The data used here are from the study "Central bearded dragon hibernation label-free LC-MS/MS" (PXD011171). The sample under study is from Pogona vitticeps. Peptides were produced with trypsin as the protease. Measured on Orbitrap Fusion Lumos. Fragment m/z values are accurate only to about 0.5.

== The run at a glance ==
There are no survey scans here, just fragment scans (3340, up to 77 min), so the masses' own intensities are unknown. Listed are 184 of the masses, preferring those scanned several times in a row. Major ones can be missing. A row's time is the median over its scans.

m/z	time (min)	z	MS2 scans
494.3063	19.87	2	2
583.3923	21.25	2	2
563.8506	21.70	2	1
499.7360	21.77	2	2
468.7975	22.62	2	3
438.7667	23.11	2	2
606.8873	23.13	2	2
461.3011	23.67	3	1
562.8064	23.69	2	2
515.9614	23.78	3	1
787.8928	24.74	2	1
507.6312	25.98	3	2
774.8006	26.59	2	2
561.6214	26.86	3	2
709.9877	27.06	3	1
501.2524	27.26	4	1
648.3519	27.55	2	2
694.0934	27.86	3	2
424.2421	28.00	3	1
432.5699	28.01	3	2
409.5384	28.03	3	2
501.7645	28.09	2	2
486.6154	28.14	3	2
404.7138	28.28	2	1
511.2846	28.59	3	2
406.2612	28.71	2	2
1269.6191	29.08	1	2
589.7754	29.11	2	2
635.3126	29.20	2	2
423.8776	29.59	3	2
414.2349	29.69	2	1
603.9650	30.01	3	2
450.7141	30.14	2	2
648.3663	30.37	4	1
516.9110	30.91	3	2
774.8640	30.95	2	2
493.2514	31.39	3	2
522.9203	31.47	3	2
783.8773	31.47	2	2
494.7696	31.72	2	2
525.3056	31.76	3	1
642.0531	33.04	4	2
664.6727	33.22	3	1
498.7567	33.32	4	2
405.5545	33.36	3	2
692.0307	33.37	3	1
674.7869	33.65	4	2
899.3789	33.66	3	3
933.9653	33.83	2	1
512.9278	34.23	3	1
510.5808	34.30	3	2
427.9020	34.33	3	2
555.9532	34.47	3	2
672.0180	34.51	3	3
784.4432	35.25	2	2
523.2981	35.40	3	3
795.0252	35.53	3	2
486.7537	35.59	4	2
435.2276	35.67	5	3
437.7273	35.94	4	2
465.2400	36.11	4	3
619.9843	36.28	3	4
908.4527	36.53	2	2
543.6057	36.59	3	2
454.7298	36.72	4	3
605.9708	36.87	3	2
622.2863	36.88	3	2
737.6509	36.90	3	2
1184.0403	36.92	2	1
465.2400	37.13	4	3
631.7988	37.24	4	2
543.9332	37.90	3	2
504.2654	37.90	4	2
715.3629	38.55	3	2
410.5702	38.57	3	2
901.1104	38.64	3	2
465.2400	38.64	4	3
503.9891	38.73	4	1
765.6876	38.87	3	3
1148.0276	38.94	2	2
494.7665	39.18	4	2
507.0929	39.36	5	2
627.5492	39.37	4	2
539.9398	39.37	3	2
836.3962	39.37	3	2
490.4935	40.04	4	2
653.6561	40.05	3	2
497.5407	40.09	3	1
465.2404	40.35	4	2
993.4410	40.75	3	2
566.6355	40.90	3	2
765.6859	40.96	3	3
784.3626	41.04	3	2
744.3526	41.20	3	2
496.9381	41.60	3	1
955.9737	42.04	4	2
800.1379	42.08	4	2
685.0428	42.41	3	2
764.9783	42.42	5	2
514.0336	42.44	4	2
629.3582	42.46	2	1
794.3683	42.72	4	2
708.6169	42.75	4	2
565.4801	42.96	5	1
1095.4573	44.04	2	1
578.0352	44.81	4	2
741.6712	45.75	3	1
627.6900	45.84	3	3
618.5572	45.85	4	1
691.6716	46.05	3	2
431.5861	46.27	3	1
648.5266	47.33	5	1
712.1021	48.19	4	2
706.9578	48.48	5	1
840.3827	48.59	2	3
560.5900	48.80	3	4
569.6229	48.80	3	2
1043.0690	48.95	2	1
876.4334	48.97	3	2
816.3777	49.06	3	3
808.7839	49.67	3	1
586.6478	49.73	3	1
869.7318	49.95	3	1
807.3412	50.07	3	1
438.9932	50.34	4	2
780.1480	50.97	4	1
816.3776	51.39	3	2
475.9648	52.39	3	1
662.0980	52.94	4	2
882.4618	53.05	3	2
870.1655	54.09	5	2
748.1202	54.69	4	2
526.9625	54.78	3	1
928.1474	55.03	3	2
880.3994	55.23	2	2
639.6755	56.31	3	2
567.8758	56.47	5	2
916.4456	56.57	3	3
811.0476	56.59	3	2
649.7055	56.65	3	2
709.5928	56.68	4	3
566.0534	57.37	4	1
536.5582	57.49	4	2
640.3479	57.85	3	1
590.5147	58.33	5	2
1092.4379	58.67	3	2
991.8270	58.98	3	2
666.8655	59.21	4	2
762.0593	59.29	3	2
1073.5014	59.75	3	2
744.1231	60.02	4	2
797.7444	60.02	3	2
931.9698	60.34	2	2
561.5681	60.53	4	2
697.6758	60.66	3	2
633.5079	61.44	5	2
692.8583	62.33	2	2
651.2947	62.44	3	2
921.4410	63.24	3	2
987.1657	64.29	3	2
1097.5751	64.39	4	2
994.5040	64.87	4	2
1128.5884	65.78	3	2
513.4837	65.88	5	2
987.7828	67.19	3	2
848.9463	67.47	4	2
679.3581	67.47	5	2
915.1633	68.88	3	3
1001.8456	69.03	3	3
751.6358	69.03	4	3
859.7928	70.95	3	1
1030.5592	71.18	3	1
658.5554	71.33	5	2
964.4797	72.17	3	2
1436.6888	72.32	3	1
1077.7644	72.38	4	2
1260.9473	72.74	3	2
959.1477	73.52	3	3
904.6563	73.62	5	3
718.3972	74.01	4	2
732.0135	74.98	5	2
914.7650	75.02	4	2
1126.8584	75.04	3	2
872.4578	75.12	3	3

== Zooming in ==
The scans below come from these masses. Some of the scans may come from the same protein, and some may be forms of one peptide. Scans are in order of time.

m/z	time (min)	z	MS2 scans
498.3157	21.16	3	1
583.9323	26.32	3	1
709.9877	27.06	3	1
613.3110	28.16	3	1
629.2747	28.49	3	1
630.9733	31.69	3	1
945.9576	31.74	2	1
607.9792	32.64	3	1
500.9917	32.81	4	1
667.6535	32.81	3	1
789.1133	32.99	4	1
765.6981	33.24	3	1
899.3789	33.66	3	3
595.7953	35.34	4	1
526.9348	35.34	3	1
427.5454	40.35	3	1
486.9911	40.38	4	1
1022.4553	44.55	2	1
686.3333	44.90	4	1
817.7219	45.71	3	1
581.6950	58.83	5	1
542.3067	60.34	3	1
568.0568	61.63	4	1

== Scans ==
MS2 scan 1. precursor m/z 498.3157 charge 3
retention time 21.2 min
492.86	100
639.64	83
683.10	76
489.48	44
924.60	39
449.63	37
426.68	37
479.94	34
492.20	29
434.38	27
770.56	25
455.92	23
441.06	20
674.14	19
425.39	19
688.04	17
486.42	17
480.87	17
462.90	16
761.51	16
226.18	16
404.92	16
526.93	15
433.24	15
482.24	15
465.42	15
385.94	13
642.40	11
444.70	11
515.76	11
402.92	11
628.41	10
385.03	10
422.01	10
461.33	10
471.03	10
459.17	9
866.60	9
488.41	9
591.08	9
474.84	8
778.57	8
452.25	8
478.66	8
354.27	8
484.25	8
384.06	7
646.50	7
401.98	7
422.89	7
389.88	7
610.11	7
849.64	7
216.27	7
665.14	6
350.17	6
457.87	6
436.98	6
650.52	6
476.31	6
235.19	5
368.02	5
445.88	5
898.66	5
Peak annotations: none made
Candidate peptides: unassigned

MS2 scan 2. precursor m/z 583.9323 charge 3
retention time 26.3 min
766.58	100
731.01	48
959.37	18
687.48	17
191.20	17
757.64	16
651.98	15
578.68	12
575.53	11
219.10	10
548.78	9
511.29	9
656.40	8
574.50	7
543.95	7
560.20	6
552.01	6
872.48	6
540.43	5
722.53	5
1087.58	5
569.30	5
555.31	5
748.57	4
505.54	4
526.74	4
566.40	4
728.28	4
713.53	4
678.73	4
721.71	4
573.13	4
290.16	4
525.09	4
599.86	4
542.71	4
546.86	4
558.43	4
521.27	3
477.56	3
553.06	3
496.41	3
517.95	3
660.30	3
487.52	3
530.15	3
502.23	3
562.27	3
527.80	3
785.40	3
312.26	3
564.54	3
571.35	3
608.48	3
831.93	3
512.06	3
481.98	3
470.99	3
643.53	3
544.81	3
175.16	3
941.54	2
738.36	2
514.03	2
Peak annotations: 175.16 y1; 191.20 a2; 219.10 b2; 290.16 b3; 312.26 y2; 511.29 y14(3+); 569.30 y4; 608.48 y10(2+); 651.98 y11(2+); 656.40 y5; 687.48 y12(2+); 731.01 y13(2+); 757.64 y14-H2O(2+); 766.58 y14(2+); 785.40 y6; 831.93 y15(2+); 872.48 y7; 959.37 y8; 1087.58 y9
Candidate peptides:
1. SMASASQKSSESQEHR (high, 99%)
Protein: Protein LSM14 homolog A (LSM14A, A0A6J0TYA6)

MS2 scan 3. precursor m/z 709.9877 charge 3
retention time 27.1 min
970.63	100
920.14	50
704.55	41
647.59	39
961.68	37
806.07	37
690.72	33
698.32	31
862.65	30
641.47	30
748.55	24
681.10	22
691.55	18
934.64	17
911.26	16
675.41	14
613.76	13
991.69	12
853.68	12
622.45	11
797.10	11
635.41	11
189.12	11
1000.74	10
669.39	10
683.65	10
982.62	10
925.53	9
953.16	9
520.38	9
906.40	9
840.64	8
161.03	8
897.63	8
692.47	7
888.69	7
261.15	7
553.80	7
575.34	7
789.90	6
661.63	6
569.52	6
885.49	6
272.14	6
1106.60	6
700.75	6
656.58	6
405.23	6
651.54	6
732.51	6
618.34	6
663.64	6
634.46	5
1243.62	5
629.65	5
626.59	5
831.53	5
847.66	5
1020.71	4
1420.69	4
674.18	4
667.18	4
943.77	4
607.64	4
Peak annotations: 161.03 a2; 189.12 b2; 261.15 y2; 272.14 b3-H2O; 405.23 b4; 520.38 y4; 553.80 y9(2+); 618.34 y5-NH3; 622.45 y10(2+); 635.41 y5; 647.59 y16(3+); 690.72 b12(2+) or y11(2+); 732.51 y6-NH3; 748.55 y12(2+) or b7; 797.10 y13-H2O(2+); 806.07 y13(2+); 853.68 y14-H2O(2+); 862.65 y14(2+); 885.49 b8; 911.26 y15-H2O(2+); 920.14 y15(2+); 925.53 b16-H2O(2+); 934.64 b16(2+); 961.68 y16-H2O(2+); 970.63 y16(2+); 982.62 b17-H2O(2+); 991.69 b17(2+); 1106.60 y9; 1243.62 y10
Candidate peptides:
1. STTDLDDHHSNRNDMKNK (high, 99%)
Protein: LIM domain only protein 7 isoform X1 (LMO7, A0A6J0SS07)

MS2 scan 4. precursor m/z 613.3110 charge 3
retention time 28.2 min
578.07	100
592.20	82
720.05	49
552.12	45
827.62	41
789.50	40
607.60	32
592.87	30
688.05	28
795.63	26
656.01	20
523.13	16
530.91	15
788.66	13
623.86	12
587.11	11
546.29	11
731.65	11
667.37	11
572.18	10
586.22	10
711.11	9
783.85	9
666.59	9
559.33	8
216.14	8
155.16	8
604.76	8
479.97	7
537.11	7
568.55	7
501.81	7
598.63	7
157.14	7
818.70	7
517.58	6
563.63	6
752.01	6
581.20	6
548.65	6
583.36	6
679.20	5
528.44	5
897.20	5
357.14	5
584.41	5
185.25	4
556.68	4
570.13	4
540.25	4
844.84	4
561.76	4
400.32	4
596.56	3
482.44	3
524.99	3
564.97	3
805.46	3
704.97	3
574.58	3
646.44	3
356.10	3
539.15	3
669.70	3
Peak annotations: 185.25 b2; 523.13 y13(3+); 546.29 y4; 552.12 y14(3+); 607.60 parent-H2O(3+); 656.01 y11(2+); 711.11 b13(2+) or y12-H2O(2+); 720.05 y12(2+); 783.85 y13(2+); 805.46 y7; 827.62 y14(2+)
Candidate peptides:
1. ALSKQEM(+15.99)QTATSQRSR (high, 98%)
Protein: Heterogeneous nuclear ribonucleoprotein A3 isoform X1 (HNRNPA3, A0ABM5EU15)

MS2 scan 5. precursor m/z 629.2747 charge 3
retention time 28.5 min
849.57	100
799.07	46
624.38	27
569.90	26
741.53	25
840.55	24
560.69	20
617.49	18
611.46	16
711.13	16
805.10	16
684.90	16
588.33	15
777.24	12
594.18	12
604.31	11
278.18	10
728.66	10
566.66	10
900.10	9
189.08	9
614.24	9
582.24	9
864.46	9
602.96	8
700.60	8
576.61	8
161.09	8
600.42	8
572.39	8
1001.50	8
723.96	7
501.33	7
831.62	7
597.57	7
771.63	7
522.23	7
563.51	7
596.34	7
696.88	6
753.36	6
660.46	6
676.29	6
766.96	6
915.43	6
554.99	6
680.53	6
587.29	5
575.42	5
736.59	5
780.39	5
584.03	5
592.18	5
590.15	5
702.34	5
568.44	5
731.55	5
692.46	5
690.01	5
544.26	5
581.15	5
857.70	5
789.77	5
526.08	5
Against scan 3, the neutral mass is about 242.14 Da lighter. Shared peaks include that scan's b2. Moved by the same mass, divided by the ion's charge: scan 3's y4 to 278.18 (y2 here), y9 to 864.46 (y7 here), y10 to 1001.50 (y8 here), y10(2+) to 501.33 (y8(2+) here), y13(2+) to 684.90 (y11(2+) here).
Peak annotations: 161.09 a2; 189.08 b2; 278.18 y2; 501.33 y8(2+); 566.66 y14(3+); 569.90 y9(2+); 684.90 y11(2+); 741.53 y12(2+); 777.24 y6; 799.07 y13(2+); 805.10 b14(2+); 840.55 y14-H2O(2+); 849.57 y14(2+); 864.46 y7; 900.10 y15(2+); 1001.50 y8
Candidate peptides:
1. STTDLDDHHSNRNDMK (high, 99%)
Protein: LIM domain only protein 7 isoform X1 (LMO7, A0A6J0SS07)

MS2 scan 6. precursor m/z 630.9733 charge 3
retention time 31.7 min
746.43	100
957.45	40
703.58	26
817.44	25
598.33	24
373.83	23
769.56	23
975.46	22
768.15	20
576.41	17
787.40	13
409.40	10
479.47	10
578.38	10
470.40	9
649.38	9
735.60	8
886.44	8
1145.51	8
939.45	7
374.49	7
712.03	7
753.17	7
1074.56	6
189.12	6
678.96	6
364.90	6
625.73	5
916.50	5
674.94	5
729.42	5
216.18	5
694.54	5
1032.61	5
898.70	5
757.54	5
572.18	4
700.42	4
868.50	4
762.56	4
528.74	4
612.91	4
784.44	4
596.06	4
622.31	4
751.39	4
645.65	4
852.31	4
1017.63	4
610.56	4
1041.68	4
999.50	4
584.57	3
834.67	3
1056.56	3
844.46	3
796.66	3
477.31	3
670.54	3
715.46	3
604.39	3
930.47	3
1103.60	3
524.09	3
Peak annotations: 189.12 b2; 373.83 y7(2+); 409.40 y8(2+); 477.31 y4; 479.47 b9-H2O(2+); 578.38 y5; 610.56 y12(2+); 649.38 y6; 674.94 y13(2+); 729.42 y7-NH3; 746.43 y7; 787.40 b7; 817.44 y8; 916.50 y9; 957.45 b9-H2O; 975.46 b9; 1056.56 b10-H2O; 1074.56 b10; 1145.51 b11
Candidate peptides:
1. STPKEEDTSVAPATQSSR (high, 99%)
Protein: Eukaryotic translation initiation factor 4B (EIF4B, A0A6J0SHE3)

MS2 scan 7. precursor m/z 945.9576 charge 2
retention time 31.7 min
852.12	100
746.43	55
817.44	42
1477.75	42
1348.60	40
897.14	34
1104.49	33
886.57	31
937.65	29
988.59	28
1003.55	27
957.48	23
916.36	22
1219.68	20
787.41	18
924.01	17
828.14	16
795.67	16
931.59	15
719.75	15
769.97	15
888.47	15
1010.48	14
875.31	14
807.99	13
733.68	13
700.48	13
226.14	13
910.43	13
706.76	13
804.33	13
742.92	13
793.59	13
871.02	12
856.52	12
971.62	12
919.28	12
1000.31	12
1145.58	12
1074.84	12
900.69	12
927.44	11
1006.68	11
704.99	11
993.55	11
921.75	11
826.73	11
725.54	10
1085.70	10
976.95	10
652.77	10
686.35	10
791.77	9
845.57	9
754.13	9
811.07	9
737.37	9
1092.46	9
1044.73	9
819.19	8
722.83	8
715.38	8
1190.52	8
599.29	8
The same neutral mass as scan 6, in a different charge state and at about the same time. Recurring here: scan 6's b7, b11, y7 and y8.
Peak annotations: 746.43 y7; 787.41 b7; 817.44 y8; 852.12 y16(2+); 888.47 b8; 957.48 b9-H2O; 1003.55 y10; 1104.49 y11; 1145.58 b11; 1219.68 y12; 1348.60 y13; 1477.75 y14
Candidate peptides:
1. STPKEEDTSVAPATQSSR (high, 99%)
Protein: Eukaryotic translation initiation factor 4B (EIF4B, A0A6J0SHE3)

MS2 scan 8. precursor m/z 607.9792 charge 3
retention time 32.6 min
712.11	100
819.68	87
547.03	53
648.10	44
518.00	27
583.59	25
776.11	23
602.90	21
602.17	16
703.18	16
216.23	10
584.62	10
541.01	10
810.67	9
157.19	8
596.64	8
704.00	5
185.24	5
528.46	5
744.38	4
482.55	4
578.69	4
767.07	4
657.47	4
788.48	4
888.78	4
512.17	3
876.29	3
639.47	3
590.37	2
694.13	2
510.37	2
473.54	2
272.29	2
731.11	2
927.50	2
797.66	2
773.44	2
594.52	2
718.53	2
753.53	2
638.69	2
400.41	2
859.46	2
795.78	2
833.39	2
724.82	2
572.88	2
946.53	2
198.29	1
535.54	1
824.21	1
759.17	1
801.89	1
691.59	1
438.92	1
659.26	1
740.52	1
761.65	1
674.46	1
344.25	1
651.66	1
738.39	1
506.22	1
Against scan 4, this peptide measures about 16.00 Da lighter. The peaks in common include that scan's b2. Moved by the same mass, divided by the ion's charge: scan 4's y11(2+) to 648.10, y12(2+) to 712.11, y13(2+) to 776.11, y14(2+) to 819.68, y14(3+) to 547.03.
Peak annotations: 157.19 a2 or y1-H2O; 185.24 b2; 272.29 b3; 510.37 b5-H2O; 518.00 y9(2+) or y13(3+); 547.03 y14(3+); 583.59 y10(2+); 602.17 parent-H2O(3+); 648.10 y11(2+); 657.47 b6; 694.13 b13-H2O(2+); 703.18 b13(2+); 712.11 y12(2+); 767.07 y13-H2O(2+); 776.11 y13(2+); 810.67 y14-H2O(2+); 819.68 y14(2+); 876.29 y15(2+)
Candidate peptides:
1. ALSKQEMQTATSQRSR (high, 99%)
Protein: Heterogeneous nuclear ribonucleoprotein A3 isoform X1 (HNRNPA3, A0ABM5EU15)

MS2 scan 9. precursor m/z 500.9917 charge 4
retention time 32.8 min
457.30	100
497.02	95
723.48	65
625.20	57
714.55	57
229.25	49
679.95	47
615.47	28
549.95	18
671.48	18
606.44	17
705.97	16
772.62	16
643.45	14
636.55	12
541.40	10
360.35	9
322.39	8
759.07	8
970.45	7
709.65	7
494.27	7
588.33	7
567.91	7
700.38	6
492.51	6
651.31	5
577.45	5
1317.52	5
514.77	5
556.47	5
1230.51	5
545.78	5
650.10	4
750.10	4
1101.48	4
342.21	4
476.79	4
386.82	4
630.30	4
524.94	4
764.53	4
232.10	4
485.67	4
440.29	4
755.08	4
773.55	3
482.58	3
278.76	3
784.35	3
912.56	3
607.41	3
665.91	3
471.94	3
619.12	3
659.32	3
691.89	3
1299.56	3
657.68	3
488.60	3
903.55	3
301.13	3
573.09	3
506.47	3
Peak annotations: 229.25 y4(2+); 232.10 y2; 278.76 y5(2+); 301.13 b3; 322.39 y6(2+); 360.35 y3; 386.82 y7(2+); 440.29 y4-NH3; 457.30 y4; 549.95 b10(2+); 556.47 y5; 606.44 b11-H2O(2+) or y16(3+); 615.47 b11(2+); 625.20 y17(3+); 643.45 y6; 651.31 y12(2+); 679.95 b12(2+); 700.38 b6; 714.55 b13-H2O(2+); 723.48 b13(2+); 772.62 y7; 773.55 y7 M+1; 903.55 y8; 912.56 b8
Candidate peptides:
1. KGDENRPDGEMESVPKGR (high, 99%)
Protein: Eukaryotic translation initiation factor 4B (EIF4B, A0A6J0SHE3)

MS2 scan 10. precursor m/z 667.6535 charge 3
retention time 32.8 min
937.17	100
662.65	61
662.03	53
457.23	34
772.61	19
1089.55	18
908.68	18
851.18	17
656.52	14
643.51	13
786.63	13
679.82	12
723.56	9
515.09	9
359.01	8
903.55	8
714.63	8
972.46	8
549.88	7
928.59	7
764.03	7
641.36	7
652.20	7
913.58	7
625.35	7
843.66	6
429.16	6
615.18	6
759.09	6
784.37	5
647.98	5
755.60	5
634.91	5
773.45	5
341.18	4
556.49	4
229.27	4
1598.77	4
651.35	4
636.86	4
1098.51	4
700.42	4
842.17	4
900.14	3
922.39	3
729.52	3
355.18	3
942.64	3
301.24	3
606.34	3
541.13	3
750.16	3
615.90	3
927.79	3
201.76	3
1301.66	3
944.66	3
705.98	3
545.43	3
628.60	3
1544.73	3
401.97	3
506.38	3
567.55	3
Same neutral mass as scan 9, in a different charge state and at about the same time. Shared peaks include scan 9's b13(2+), y4, y4(2+), y5, y6, y7, y8 and y12(2+).
Peak annotations: 229.27 y4(2+); 301.24 b3; 457.23 y4; 545.43 y10(2+); 549.88 b10(2+); 556.49 y5; 643.51 y6; 651.35 y12(2+); 662.03 parent-H2O(3+); 679.82 b12(2+); 700.42 b6; 723.56 b13(2+); 729.52 y13(2+); 772.61 y7; 773.45 y7 M+1; 786.63 y14(2+); 851.18 y15(2+); 903.55 y8; 908.68 y16(2+); 937.17 y17(2+); 1089.55 y10; 1098.51 b10; 1301.66 y12; 1544.73 b14
Candidate peptides:
1. KGDENRPDGEMESVPKGR (high, 99%)
Protein: Eukaryotic translation initiation factor 4B (EIF4B, A0A6J0SHE3)

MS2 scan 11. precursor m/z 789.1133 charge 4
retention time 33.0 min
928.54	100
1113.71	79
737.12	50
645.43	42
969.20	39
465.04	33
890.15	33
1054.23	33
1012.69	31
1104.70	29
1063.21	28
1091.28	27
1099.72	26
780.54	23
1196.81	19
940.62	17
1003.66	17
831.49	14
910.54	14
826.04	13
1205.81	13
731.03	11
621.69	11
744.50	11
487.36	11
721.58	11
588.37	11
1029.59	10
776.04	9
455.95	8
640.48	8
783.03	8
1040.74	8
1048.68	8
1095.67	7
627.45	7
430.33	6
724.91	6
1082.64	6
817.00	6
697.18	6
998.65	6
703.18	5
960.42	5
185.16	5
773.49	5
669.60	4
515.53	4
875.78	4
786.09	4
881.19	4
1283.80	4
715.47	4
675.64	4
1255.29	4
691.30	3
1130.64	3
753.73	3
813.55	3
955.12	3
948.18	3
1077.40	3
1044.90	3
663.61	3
Peak annotations: 430.33 y4; 465.04 y10(2+); 487.36 y5; 515.53 y11(2+); 588.37 y6; 627.45 y7-H2O; 645.43 y7; 737.12 y23(3+); 744.50 y8; 813.55 y9-H2O; 817.00 b15-H2O(2+); 826.04 b15(2+); 831.49 y9; 890.15 b16(2+); 910.54 y10-H2O; 928.54 y10; 940.62 b17(2+); 969.20 b18(2+); 1003.66 b19-H2O(2+); 1012.69 b19(2+); 1029.59 y11; 1054.23 b20-H2O(2+); 1063.21 b20(2+); 1095.67 y23-H2O(2+); 1104.70 y23(2+) or b21-H2O(2+); 1113.71 b21(2+); 1130.64 y12; 1196.81 b23-H2O(2+); 1205.81 b23(2+); 1255.29 b24(2+); 1283.80 b25(2+)
Candidate peptides:
1. SEDNQERSRTGSESSQTGSTTPSVGTGPTGR (high, 99%)
Protein: Eukaryotic translation initiation factor 4B (EIF4B, A0A6J0SHE3)

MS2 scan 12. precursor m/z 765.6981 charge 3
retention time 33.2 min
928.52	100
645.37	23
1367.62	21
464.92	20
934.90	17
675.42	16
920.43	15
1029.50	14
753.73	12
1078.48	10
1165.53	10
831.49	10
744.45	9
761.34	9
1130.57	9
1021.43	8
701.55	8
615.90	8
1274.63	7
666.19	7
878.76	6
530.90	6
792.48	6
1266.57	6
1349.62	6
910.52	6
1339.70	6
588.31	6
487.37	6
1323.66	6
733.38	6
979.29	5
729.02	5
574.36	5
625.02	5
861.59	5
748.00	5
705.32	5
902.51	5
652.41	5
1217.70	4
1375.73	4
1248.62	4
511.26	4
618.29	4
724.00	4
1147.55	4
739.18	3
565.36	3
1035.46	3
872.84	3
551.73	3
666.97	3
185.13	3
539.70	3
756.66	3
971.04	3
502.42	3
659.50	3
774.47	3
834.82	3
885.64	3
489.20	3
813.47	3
Relative to scan 11, the neutral mass is about 858.35 Da lighter. Shared peaks include scan 11's y6, y7, y8, y9, y10, y10(2+), y11 and y12. Shifted by that mass, divided by the ion's charge: that scan's b17(2+) to 511.26 (b10(2+) here).
Peak annotations: 464.92 y10(2+); 487.37 y5; 489.20 b5; 511.26 b10(2+); 588.31 y6; 618.29 b6; 645.37 y7; 675.42 b14-H2O(2+); 705.32 b7; 744.45 y8; 792.48 b8; 813.47 y9-H2O; 831.49 y9; 902.51 b9-H2O; 910.52 y10-H2O; 920.43 b9; 928.52 y10; 1021.43 b10; 1029.50 y11; 1078.48 b11; 1130.57 y12; 1147.55 b12-H2O; 1165.53 b12; 1217.70 y13; 1248.62 b13-H2O; 1266.57 b13; 1274.63 y14; 1349.62 b14-H2O; 1367.62 b14; 1375.73 y15
Candidate peptides:
1. SRTGSESSQTGSTTPSVGTGPTGR (high, 99%)
Protein: Eukaryotic translation initiation factor 4B (EIF4B, A0A6J0SHE3)

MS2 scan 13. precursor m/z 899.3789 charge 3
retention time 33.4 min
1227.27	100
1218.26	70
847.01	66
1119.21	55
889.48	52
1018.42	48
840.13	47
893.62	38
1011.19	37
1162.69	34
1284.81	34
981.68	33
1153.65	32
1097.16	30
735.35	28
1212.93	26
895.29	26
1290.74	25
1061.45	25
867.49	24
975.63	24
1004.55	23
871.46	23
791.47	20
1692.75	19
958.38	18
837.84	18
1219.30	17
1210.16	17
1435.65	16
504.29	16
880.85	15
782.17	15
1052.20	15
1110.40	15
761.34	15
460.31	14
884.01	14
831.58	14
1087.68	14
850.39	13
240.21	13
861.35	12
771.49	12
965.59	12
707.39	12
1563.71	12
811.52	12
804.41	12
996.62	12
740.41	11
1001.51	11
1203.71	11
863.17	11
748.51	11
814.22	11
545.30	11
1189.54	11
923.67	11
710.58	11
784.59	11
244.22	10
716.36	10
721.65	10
Peak annotations: 244.22 y2; 460.31 y4; 504.29 b4; 707.39 a6; 735.35 b6; 804.41 a7; 814.22 b7-H2O; 840.13 y15(2+); 847.01 b15(2+); 861.35 b23(3+); 893.62 parent-H2O(3+); 895.29 b16(2+); 975.63 b17(2+); 981.68 y18(2+); 1001.51 b9-NH3; 1004.55 y9; 1011.19 b18(2+); 1018.42 b9; 1061.45 b19(2+); 1097.16 y20(2+); 1119.21 b20(2+); 1153.65 b21-H2O(2+); 1162.69 b21(2+); 1210.16 y22-H2O(2+); 1227.27 b22(2+); 1284.81 y23(2+); 1435.65 y13; 1692.75 b15
Candidate peptides:
1. KMEDC(+57.02)APADSRESSQPC(+57.02)ATDSEKP (high, 99%)
Protein: Alpha-2-antiplasmin (SERPINF2, A0A6J0UEP6)

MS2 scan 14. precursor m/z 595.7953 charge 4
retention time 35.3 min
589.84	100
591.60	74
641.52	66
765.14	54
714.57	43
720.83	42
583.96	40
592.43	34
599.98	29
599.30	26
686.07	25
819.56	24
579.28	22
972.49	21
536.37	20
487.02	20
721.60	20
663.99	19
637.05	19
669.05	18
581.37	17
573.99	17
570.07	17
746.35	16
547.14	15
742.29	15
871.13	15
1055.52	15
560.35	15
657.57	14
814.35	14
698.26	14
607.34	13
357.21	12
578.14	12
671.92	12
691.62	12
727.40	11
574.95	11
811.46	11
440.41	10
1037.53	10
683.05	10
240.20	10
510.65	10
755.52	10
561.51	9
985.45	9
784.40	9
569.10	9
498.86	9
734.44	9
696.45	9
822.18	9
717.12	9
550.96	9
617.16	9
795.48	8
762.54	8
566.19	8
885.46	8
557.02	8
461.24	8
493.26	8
Peak annotations: 550.96 y11(2+); 591.60 parent-H2O(4+); 599.30 y12(2+); 698.26 b15(2+) or y21(3+); 742.29 y15(2+) or b16(2+); 765.14 y24(3+); 784.40 b9; 811.46 y8; 871.13 y18(2+) or b20(2+); 985.45 y10; 1037.53 b12-H2O or y21-H2O(2+); 1055.52 b12
Candidate peptides:
1. SGSGTHLGSLSAKPDSSGGGSLHQR (high, 99%)
Protein: Arf-GAP with GTPase, ANK repeat and PH domain-containing protein 3 isoform X1 (AGAP3, A0ABM5GM69)

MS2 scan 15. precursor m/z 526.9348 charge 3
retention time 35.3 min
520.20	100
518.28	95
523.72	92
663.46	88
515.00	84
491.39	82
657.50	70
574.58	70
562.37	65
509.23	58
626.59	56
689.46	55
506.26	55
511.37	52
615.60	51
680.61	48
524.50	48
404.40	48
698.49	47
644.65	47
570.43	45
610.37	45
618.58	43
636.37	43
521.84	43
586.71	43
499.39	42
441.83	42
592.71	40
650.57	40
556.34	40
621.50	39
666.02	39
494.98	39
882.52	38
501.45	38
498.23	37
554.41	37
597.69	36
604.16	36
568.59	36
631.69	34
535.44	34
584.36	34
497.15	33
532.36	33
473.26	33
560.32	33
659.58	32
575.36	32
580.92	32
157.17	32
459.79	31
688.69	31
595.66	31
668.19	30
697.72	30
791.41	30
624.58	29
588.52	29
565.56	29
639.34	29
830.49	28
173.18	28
Peak annotations: 157.17 a2 or y1-H2O; 491.39 y4; 562.37 y5; 595.66 b11(2+); 657.50 b6; 663.46 y6; 791.41 y7
Candidate peptides:
1. ALSKQEMQTATSQR (high, 99%)
Protein: Heterogeneous nuclear ribonucleoprotein A3 isoform X1 (HNRNPA3, A0ABM5EU15)

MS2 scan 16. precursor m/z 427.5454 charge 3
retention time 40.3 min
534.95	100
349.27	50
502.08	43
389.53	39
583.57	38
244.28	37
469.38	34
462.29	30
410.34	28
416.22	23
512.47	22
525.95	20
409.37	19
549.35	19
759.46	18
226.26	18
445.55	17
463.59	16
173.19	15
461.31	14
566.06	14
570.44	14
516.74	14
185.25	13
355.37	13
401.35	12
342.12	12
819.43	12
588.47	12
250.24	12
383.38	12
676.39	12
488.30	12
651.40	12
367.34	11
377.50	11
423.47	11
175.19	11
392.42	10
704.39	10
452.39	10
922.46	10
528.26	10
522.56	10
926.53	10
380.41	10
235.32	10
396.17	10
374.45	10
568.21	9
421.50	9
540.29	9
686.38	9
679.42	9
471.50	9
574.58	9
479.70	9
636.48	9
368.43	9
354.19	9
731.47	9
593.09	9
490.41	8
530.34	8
Peak annotations: 175.19 y1; 349.27 y3; 383.38 y7(2+); 389.53 y10(3+); 410.34 b7(2+); 461.31 y8(2+); 462.29 y4; 534.95 y9(2+); 549.35 y5; 583.57 y10(2+); 636.48 y6; 819.43 b7
Candidate peptides:
1. DPFRESSLSSR (high, 99%)
Protein: Heat shock protein beta-8 (HSPB8, A0ABM5F2S3)

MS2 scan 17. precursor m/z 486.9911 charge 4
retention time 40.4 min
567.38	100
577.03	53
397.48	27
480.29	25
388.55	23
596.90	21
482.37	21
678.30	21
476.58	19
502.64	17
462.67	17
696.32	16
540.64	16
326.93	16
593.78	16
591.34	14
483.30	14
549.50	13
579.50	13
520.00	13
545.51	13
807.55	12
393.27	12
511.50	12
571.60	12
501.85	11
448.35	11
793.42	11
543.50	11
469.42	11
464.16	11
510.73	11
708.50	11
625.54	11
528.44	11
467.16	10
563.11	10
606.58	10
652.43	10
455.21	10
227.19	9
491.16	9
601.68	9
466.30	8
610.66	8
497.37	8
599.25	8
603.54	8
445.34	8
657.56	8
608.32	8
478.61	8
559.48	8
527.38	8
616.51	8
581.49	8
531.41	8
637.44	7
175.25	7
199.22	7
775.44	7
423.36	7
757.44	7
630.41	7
Peak annotations: 175.25 y1; 199.22 b2-NH3; 393.27 y3; 448.35 b4-H2O; 466.30 b4; 476.58 b9(2+); 480.29 y4; 520.00 b10(2+); 567.38 y5; 577.03 b11(2+); 579.50 b5; 616.51 b12-H2O(2+); 625.54 b12(2+); 696.32 y6; 708.50 b6; 775.44 y7-H2O; 793.42 y7; 807.55 b7
Candidate peptides:
1. SKHLLEVGSSNPESSMSR (high, 99%)
Protein: Pleckstrin homology domain-containing family A member 7 isoform X1 (PLEKHA7, A0A6J0UKF7)

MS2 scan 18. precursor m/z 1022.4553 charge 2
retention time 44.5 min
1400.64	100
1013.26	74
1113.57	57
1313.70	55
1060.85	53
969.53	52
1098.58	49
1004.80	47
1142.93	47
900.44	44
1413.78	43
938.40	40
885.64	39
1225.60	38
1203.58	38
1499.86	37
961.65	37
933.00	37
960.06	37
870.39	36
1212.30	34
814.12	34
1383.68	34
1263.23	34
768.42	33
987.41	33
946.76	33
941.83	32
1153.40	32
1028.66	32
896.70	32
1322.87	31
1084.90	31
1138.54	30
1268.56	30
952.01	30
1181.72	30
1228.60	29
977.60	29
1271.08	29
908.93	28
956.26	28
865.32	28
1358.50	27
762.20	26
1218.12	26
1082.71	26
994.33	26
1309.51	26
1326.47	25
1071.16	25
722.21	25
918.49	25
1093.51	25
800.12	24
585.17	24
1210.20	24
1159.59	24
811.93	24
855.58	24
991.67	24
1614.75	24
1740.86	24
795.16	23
Peak annotations: 585.17 y4; 855.58 b18(2+); 885.64 y8; 987.41 y19(2+); 1013.26 parent-H2O(2+); 1113.57 y10; 1159.59 b12; 1313.70 y12; 1400.64 y13; 1499.86 y14; 1614.75 y15
Candidate peptides:
1. AATGEDVSAEDLGGADLHC(+57.02)R (high, 99%)
Protein: methylcrotonoyl-CoA carboxylase (MCCC2, A0ABM5FTJ4)

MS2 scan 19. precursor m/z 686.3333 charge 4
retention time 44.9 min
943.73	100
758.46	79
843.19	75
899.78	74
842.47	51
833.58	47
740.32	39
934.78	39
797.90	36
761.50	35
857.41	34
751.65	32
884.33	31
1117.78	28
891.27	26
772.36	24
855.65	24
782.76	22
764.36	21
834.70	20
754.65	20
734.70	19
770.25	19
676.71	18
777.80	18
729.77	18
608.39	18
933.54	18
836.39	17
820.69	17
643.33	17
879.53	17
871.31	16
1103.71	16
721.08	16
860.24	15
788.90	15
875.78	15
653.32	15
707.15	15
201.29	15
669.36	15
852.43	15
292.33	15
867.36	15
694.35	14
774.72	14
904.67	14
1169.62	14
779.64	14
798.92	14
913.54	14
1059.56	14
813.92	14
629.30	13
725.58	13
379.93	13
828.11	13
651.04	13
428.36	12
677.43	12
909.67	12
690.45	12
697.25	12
Peak annotations: 292.33 b2; 379.93 b6(2+); 428.36 y4; 643.33 b5; 740.32 b6-H2O; 758.46 b6; 833.58 y15-H2O(2+); 842.47 y15(2+); 857.41 b7; 899.78 y16(2+); 933.54 y8; 943.73 y17(2+); 1059.56 b9; 1169.62 y10
Candidate peptides:
1. YKTSYDVSDSGQLEHVHRPDPIQA (high, 99%)
Protein: ATP-dependent 6-phosphofructokinase (PFKP, A0ABM5GMZ8)

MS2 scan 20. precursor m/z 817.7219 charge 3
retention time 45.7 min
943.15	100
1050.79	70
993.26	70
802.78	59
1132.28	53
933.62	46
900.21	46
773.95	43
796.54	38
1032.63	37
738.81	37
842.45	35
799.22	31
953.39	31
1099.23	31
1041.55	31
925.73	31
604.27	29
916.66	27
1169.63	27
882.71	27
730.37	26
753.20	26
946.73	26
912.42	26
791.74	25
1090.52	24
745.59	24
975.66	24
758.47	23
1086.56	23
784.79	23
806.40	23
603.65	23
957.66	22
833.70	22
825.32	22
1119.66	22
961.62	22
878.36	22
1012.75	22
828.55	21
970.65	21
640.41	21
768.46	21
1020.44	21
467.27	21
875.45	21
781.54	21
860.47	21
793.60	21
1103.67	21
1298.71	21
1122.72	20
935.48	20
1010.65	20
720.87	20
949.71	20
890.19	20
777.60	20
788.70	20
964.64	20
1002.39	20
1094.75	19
Relative to scan 19, this peptide measures about 291.16 Da lighter. Shared peaks include that scan's y8, y10, y15(2+) and y16(2+). Shifted by that mass: scan 19's b6 to 467.27 (b4 here), b9 to 768.46 (b7 here).
Peak annotations: 467.27 b4; 640.41 y6; 768.46 b7; 796.54 y7; 799.22 y14(2+); 828.55 b15(2+); 842.45 y15(2+); 900.21 y16(2+); 912.42 b9; 933.62 y8; 993.26 y18(2+); 1012.75 b18(2+); 1032.63 y9; 1050.79 y19(2+); 1132.28 y20(2+); 1169.63 y10; 1298.71 y11
Candidate peptides:
1. TSYDVSDSGQLEHVHRPDPIQA (high, 99%)
Protein: ATP-dependent 6-phosphofructokinase (PFKP, A0ABM5GMZ8)

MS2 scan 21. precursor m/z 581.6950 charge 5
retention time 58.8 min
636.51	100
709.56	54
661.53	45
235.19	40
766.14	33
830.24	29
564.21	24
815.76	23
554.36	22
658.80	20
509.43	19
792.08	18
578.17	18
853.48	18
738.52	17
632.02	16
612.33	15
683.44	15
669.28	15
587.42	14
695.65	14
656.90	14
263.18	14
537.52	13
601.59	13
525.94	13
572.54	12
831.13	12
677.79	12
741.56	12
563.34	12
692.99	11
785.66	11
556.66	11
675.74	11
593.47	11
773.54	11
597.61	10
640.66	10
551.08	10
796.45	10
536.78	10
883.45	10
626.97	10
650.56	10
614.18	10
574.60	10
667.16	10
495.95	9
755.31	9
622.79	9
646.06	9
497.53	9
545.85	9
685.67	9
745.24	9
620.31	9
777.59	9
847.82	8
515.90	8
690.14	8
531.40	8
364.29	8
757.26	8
Peak annotations: 235.19 a2; 263.18 b2; 364.29 b3; 612.33 y4; 683.44 y5; 709.56 y13(2+); 766.14 y14(2+); 796.45 y6; 830.24 y15(2+); 853.48 y7
Candidate peptides:
1. DFTPAC(+57.02)HAAFQKLTGVVAHGLAHRYH (high, 99%)
Protein: Hemoglobin subunit beta-1-like (LOC110078124, A0A6J0TGC1) (or a close relative)

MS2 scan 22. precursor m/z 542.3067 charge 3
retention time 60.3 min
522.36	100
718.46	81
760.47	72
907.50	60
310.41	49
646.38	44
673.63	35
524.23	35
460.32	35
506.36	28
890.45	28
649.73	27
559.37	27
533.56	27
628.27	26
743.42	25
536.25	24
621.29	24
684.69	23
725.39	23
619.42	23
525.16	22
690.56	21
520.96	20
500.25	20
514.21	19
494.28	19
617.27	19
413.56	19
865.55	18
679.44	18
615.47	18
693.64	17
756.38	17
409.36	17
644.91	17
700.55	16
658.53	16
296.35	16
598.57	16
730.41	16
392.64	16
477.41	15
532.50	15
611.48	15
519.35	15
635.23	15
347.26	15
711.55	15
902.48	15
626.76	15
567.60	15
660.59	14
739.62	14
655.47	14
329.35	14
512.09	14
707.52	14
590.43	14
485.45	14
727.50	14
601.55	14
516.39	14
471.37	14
Peak annotations: 310.41 b6(2+); 347.26 y3; 460.32 y4; 522.36 b5; 559.37 y5; 619.42 b6; 646.38 y6; 718.46 b7; 760.47 y7; 865.55 b8; 907.50 y8
Candidate peptides:
1. THLGLPVFNSVIEAK (high, 99%)
Protein: Succinate--CoA ligase [ADP/GDP-forming] subunit alpha, mitochondrial (SUCLG1, A0A6J0VF83)

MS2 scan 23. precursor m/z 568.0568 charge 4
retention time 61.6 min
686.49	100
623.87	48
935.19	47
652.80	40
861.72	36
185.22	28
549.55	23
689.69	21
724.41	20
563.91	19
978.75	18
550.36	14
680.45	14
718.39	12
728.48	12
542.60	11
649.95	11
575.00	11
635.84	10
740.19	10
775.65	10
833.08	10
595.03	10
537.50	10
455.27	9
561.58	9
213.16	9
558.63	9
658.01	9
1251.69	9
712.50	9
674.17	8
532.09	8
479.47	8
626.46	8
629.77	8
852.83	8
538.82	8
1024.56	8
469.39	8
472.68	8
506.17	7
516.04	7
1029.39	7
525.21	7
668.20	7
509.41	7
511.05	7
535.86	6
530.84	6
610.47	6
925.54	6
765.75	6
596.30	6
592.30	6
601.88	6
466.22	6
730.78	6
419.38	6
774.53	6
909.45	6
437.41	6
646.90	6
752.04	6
Peak annotations: 185.22 a2; 213.16 b2; 466.22 y4; 563.91 parent-H2O(4+); 575.00 y16(3+); 626.46 y11(2+); 635.84 b18(3+); 652.80 y18(3+); 686.49 y19(3+); 724.41 b14(2+) or y20(3+); 740.19 y13(2+); 775.65 y14(2+); 833.08 y15(2+); 861.72 y16(2+); 909.45 y8; 935.19 y17(2+); 978.75 y18(2+); 1024.56 y9; 1251.69 y11
Candidate peptides:
1. VLTSFGDAVKNLDSVKETFAK (high, 99%)
Protein: Hemoglobin subunit beta-1-like (LOC110078124, A0A6J0TGC1) (or a close relative)

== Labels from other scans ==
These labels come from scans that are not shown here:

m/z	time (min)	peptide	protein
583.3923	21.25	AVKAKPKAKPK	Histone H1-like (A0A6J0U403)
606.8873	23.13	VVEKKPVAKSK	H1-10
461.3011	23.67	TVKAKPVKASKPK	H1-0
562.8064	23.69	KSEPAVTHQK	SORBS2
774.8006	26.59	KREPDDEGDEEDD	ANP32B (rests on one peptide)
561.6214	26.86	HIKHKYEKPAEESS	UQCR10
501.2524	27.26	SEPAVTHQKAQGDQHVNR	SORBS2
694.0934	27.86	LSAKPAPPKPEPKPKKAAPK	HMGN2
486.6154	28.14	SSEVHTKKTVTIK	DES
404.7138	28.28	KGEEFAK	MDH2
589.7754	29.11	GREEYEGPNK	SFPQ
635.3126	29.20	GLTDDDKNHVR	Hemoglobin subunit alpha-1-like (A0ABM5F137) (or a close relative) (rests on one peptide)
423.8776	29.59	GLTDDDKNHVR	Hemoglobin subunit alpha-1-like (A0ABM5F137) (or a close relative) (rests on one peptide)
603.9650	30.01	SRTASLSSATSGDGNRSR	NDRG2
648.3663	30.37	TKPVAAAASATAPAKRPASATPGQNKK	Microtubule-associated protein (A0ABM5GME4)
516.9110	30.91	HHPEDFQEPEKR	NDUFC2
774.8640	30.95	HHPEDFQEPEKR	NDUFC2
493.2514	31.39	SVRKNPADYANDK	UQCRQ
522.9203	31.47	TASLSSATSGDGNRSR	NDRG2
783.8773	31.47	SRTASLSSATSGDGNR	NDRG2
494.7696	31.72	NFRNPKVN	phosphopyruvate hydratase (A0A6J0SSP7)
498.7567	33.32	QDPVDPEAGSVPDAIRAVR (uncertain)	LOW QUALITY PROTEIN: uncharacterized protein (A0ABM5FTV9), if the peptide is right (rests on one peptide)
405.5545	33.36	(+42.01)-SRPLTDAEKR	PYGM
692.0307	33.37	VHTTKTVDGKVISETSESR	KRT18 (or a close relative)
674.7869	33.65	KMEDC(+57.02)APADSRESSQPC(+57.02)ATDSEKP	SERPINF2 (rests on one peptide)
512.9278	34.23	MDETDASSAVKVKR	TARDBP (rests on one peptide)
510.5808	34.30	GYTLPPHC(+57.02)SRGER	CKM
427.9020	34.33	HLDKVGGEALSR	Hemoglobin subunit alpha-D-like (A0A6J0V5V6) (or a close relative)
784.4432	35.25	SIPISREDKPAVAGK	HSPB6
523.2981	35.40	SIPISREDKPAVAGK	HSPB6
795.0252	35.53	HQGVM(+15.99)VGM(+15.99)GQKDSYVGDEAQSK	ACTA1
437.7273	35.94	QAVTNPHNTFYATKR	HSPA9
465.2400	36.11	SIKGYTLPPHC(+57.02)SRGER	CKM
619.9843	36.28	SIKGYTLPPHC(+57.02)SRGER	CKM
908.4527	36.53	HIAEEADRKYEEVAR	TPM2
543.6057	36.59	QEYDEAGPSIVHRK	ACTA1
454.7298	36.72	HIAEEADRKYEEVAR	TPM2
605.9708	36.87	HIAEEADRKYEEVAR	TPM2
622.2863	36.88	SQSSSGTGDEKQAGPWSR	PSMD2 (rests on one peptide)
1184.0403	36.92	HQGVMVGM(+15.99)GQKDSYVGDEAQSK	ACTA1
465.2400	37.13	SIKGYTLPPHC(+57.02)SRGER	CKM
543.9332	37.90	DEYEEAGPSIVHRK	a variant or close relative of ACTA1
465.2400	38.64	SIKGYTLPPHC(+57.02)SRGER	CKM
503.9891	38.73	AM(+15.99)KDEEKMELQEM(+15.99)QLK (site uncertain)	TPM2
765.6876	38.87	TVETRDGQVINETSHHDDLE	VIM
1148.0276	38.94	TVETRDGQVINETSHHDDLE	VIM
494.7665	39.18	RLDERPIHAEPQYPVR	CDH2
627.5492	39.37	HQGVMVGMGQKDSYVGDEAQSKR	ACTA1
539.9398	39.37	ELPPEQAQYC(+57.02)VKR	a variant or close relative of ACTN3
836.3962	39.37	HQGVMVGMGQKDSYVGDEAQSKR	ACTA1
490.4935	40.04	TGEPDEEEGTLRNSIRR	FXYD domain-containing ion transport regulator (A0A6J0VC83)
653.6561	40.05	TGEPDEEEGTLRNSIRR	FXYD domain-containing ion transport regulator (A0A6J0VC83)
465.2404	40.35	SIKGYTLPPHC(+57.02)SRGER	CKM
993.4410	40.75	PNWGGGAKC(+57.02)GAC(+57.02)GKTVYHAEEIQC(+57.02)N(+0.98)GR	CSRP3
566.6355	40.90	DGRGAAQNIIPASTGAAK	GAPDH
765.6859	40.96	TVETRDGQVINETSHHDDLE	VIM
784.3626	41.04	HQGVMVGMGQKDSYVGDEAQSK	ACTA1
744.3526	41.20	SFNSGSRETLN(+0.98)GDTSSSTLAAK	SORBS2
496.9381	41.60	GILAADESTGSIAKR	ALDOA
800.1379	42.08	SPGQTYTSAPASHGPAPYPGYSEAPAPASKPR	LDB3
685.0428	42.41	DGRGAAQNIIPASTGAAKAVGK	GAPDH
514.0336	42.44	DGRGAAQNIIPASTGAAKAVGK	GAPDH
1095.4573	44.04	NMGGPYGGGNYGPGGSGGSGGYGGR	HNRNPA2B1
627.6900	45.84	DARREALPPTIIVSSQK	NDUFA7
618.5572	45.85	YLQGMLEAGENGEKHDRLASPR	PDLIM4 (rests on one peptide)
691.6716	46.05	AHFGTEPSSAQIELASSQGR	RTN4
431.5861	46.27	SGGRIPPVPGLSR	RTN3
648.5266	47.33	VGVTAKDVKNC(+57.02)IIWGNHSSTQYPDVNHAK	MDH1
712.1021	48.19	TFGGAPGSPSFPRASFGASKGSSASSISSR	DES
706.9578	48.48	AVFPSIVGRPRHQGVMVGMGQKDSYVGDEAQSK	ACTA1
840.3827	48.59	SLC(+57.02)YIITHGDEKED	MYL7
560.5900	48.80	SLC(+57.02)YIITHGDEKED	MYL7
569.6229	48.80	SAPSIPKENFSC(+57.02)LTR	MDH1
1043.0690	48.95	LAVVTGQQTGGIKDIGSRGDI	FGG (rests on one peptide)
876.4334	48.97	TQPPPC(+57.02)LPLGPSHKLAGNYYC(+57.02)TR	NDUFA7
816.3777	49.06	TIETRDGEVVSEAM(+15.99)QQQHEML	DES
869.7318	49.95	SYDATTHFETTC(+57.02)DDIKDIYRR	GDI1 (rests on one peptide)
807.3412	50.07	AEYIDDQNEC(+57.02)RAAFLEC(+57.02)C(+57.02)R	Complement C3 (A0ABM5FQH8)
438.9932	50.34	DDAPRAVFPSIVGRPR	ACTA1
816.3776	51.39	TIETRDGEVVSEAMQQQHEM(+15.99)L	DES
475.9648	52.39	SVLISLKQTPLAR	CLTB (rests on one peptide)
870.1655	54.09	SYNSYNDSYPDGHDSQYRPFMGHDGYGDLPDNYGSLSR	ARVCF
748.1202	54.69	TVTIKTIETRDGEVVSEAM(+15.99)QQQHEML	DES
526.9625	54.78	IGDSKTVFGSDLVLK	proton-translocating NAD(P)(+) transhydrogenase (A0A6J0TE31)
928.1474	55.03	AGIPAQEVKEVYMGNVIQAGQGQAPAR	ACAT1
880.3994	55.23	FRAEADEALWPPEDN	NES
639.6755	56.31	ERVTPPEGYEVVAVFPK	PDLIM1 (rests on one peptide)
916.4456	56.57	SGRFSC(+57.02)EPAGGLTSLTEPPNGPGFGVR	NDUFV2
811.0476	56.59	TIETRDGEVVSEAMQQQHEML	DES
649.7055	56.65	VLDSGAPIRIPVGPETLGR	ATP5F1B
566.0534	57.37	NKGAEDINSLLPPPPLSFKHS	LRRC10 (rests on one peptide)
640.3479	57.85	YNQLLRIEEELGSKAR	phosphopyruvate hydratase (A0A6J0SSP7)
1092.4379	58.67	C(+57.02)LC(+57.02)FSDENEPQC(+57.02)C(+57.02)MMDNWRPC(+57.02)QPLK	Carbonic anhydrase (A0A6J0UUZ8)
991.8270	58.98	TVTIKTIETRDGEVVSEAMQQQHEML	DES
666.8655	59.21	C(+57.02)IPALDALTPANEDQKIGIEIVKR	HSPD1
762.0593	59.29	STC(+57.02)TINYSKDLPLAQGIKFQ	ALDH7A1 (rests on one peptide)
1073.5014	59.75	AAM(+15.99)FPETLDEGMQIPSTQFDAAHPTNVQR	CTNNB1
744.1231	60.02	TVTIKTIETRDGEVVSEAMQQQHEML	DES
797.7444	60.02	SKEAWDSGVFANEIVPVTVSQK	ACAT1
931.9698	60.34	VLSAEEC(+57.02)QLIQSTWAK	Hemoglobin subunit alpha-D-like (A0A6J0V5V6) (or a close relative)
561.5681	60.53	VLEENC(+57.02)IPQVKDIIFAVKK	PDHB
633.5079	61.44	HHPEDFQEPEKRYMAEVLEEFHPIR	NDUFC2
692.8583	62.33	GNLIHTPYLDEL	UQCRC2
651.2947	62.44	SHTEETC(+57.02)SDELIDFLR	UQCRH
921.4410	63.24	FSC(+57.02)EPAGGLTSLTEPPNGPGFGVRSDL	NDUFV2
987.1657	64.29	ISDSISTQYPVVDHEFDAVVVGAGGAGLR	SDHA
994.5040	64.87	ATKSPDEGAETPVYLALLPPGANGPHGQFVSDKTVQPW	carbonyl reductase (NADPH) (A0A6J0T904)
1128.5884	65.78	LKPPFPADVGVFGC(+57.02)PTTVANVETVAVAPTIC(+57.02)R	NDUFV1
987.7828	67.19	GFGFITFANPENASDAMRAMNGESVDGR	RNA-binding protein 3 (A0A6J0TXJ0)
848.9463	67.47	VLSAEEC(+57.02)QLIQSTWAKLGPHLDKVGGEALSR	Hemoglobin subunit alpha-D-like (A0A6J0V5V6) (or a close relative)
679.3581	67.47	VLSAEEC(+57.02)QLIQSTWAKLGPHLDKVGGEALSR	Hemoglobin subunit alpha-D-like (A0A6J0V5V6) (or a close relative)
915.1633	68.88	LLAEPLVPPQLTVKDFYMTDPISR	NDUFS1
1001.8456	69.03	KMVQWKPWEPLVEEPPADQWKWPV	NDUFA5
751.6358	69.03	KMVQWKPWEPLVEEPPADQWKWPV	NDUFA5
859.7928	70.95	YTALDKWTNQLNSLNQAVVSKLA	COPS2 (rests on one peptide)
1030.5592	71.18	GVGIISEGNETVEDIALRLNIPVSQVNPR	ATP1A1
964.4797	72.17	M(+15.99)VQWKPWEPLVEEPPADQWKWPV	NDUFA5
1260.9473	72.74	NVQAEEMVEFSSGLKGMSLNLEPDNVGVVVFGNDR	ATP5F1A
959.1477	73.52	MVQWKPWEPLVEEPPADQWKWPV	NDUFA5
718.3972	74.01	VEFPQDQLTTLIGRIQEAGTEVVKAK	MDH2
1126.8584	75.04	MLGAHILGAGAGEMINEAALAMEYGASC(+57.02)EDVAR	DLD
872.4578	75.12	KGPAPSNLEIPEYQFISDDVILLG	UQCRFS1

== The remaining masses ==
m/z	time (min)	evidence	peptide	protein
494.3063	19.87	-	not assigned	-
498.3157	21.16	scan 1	not assigned	-
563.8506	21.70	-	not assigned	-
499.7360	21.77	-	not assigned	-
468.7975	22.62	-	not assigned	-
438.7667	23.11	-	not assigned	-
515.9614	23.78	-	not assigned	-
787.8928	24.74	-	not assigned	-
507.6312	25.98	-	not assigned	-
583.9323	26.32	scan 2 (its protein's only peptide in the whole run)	SMASASQKSSESQEHR	LSM14A (rests on one peptide)
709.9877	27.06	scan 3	STTDLDDHHSNRNDMKNK	LMO7
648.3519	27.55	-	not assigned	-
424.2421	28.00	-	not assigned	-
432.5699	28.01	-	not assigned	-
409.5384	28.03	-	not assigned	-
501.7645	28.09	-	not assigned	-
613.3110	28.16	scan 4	ALSKQEM(+15.99)QTATSQRSR	HNRNPA3
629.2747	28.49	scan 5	STTDLDDHHSNRNDMK	LMO7
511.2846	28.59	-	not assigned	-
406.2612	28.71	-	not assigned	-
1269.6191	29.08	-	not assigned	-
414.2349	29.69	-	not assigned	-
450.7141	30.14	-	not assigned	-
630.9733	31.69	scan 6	STPKEEDTSVAPATQSSR	EIF4B
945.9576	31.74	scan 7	STPKEEDTSVAPATQSSR	EIF4B
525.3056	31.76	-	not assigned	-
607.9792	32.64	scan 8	ALSKQEMQTATSQRSR	HNRNPA3
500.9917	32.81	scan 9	KGDENRPDGEMESVPKGR	EIF4B
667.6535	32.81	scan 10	KGDENRPDGEMESVPKGR	EIF4B
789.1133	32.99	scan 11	SEDNQERSRTGSESSQTGSTTPSVGTGPTGR	EIF4B
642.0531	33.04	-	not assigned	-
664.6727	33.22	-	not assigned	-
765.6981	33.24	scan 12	SRTGSESSQTGSTTPSVGTGPTGR	EIF4B
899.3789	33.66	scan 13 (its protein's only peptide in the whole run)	KMEDC(+57.02)APADSRESSQPC(+57.02)ATDSEKP	SERPINF2 (rests on one peptide)
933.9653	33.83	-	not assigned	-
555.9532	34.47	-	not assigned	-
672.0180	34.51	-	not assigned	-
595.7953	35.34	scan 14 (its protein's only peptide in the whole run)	SGSGTHLGSLSAKPDSSGGGSLHQR	AGAP3 (rests on one peptide)
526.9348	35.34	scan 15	ALSKQEMQTATSQR	HNRNPA3
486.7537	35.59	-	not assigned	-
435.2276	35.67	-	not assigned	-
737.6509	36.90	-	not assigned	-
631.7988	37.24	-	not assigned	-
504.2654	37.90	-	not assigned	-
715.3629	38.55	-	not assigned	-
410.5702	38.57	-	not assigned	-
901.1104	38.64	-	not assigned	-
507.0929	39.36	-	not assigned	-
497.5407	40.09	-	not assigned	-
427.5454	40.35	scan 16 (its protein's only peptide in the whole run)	DPFRESSLSSR	HSPB8 (rests on one peptide)
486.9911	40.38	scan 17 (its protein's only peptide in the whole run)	SKHLLEVGSSNPESSMSR	PLEKHA7 (rests on one peptide)
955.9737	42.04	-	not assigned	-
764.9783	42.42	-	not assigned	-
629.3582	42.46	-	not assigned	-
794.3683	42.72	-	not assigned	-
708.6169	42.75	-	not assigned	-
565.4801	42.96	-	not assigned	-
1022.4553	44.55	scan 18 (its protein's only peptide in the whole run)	AATGEDVSAEDLGGADLHC(+57.02)R	MCCC2 (rests on one peptide)
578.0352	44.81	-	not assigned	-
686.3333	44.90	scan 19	YKTSYDVSDSGQLEHVHRPDPIQA	PFKP
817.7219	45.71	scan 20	TSYDVSDSGQLEHVHRPDPIQA	PFKP
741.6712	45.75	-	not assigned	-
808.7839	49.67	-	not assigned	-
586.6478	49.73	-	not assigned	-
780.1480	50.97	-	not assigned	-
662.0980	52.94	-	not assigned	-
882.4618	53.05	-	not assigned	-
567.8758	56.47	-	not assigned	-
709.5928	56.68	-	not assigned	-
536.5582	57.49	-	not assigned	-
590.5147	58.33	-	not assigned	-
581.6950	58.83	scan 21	DFTPAC(+57.02)HAAFQKLTGVVAHGLAHRYH	Hemoglobin subunit beta-1-like (A0A6J0TGC1) (or a close relative)
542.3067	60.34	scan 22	THLGLPVFNSVIEAK	SUCLG1
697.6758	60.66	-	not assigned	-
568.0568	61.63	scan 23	VLTSFGDAVKNLDSVKETFAK	Hemoglobin subunit beta-1-like (A0A6J0TGC1) (or a close relative)
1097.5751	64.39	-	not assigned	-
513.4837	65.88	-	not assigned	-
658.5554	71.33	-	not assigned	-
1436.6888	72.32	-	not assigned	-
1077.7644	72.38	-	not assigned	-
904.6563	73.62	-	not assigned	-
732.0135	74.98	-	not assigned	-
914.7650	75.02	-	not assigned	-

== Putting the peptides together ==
- Scans 3 and 5: 2 peptides of LIM domain only protein 7 isoform X1 (LMO7, A0A6J0SS07). These scans cover residues 1475-1492 of its 1740 residues.
- Scans 4, 8 and 15: 2 peptides of Heterogeneous nuclear ribonucleoprotein A3 isoform X1 (HNRNPA3, A0ABM5EU15). These scans cover residues 198-213 of its 376 residues.
- Scans 6, 7, 9, 10, 11 and 12: 4 peptides of Eukaryotic translation initiation factor 4B (EIF4B, A0A6J0SHE3). These scans cover residues 338-355, 410-440 and 536-553 of its 624 residues.
- Scans 19 and 20: 2 peptides of ATP-dependent 6-phosphofructokinase (PFKP, A0ABM5GMZ8). These scans cover residues 806-829 of its 829 residues.
- Scans 21 and 23: 2 peptides of Hemoglobin subunit beta-1-like (LOC110078124, A0A6J0TGC1). These scans cover residues 68-88 and 122-147 of its 147 residues.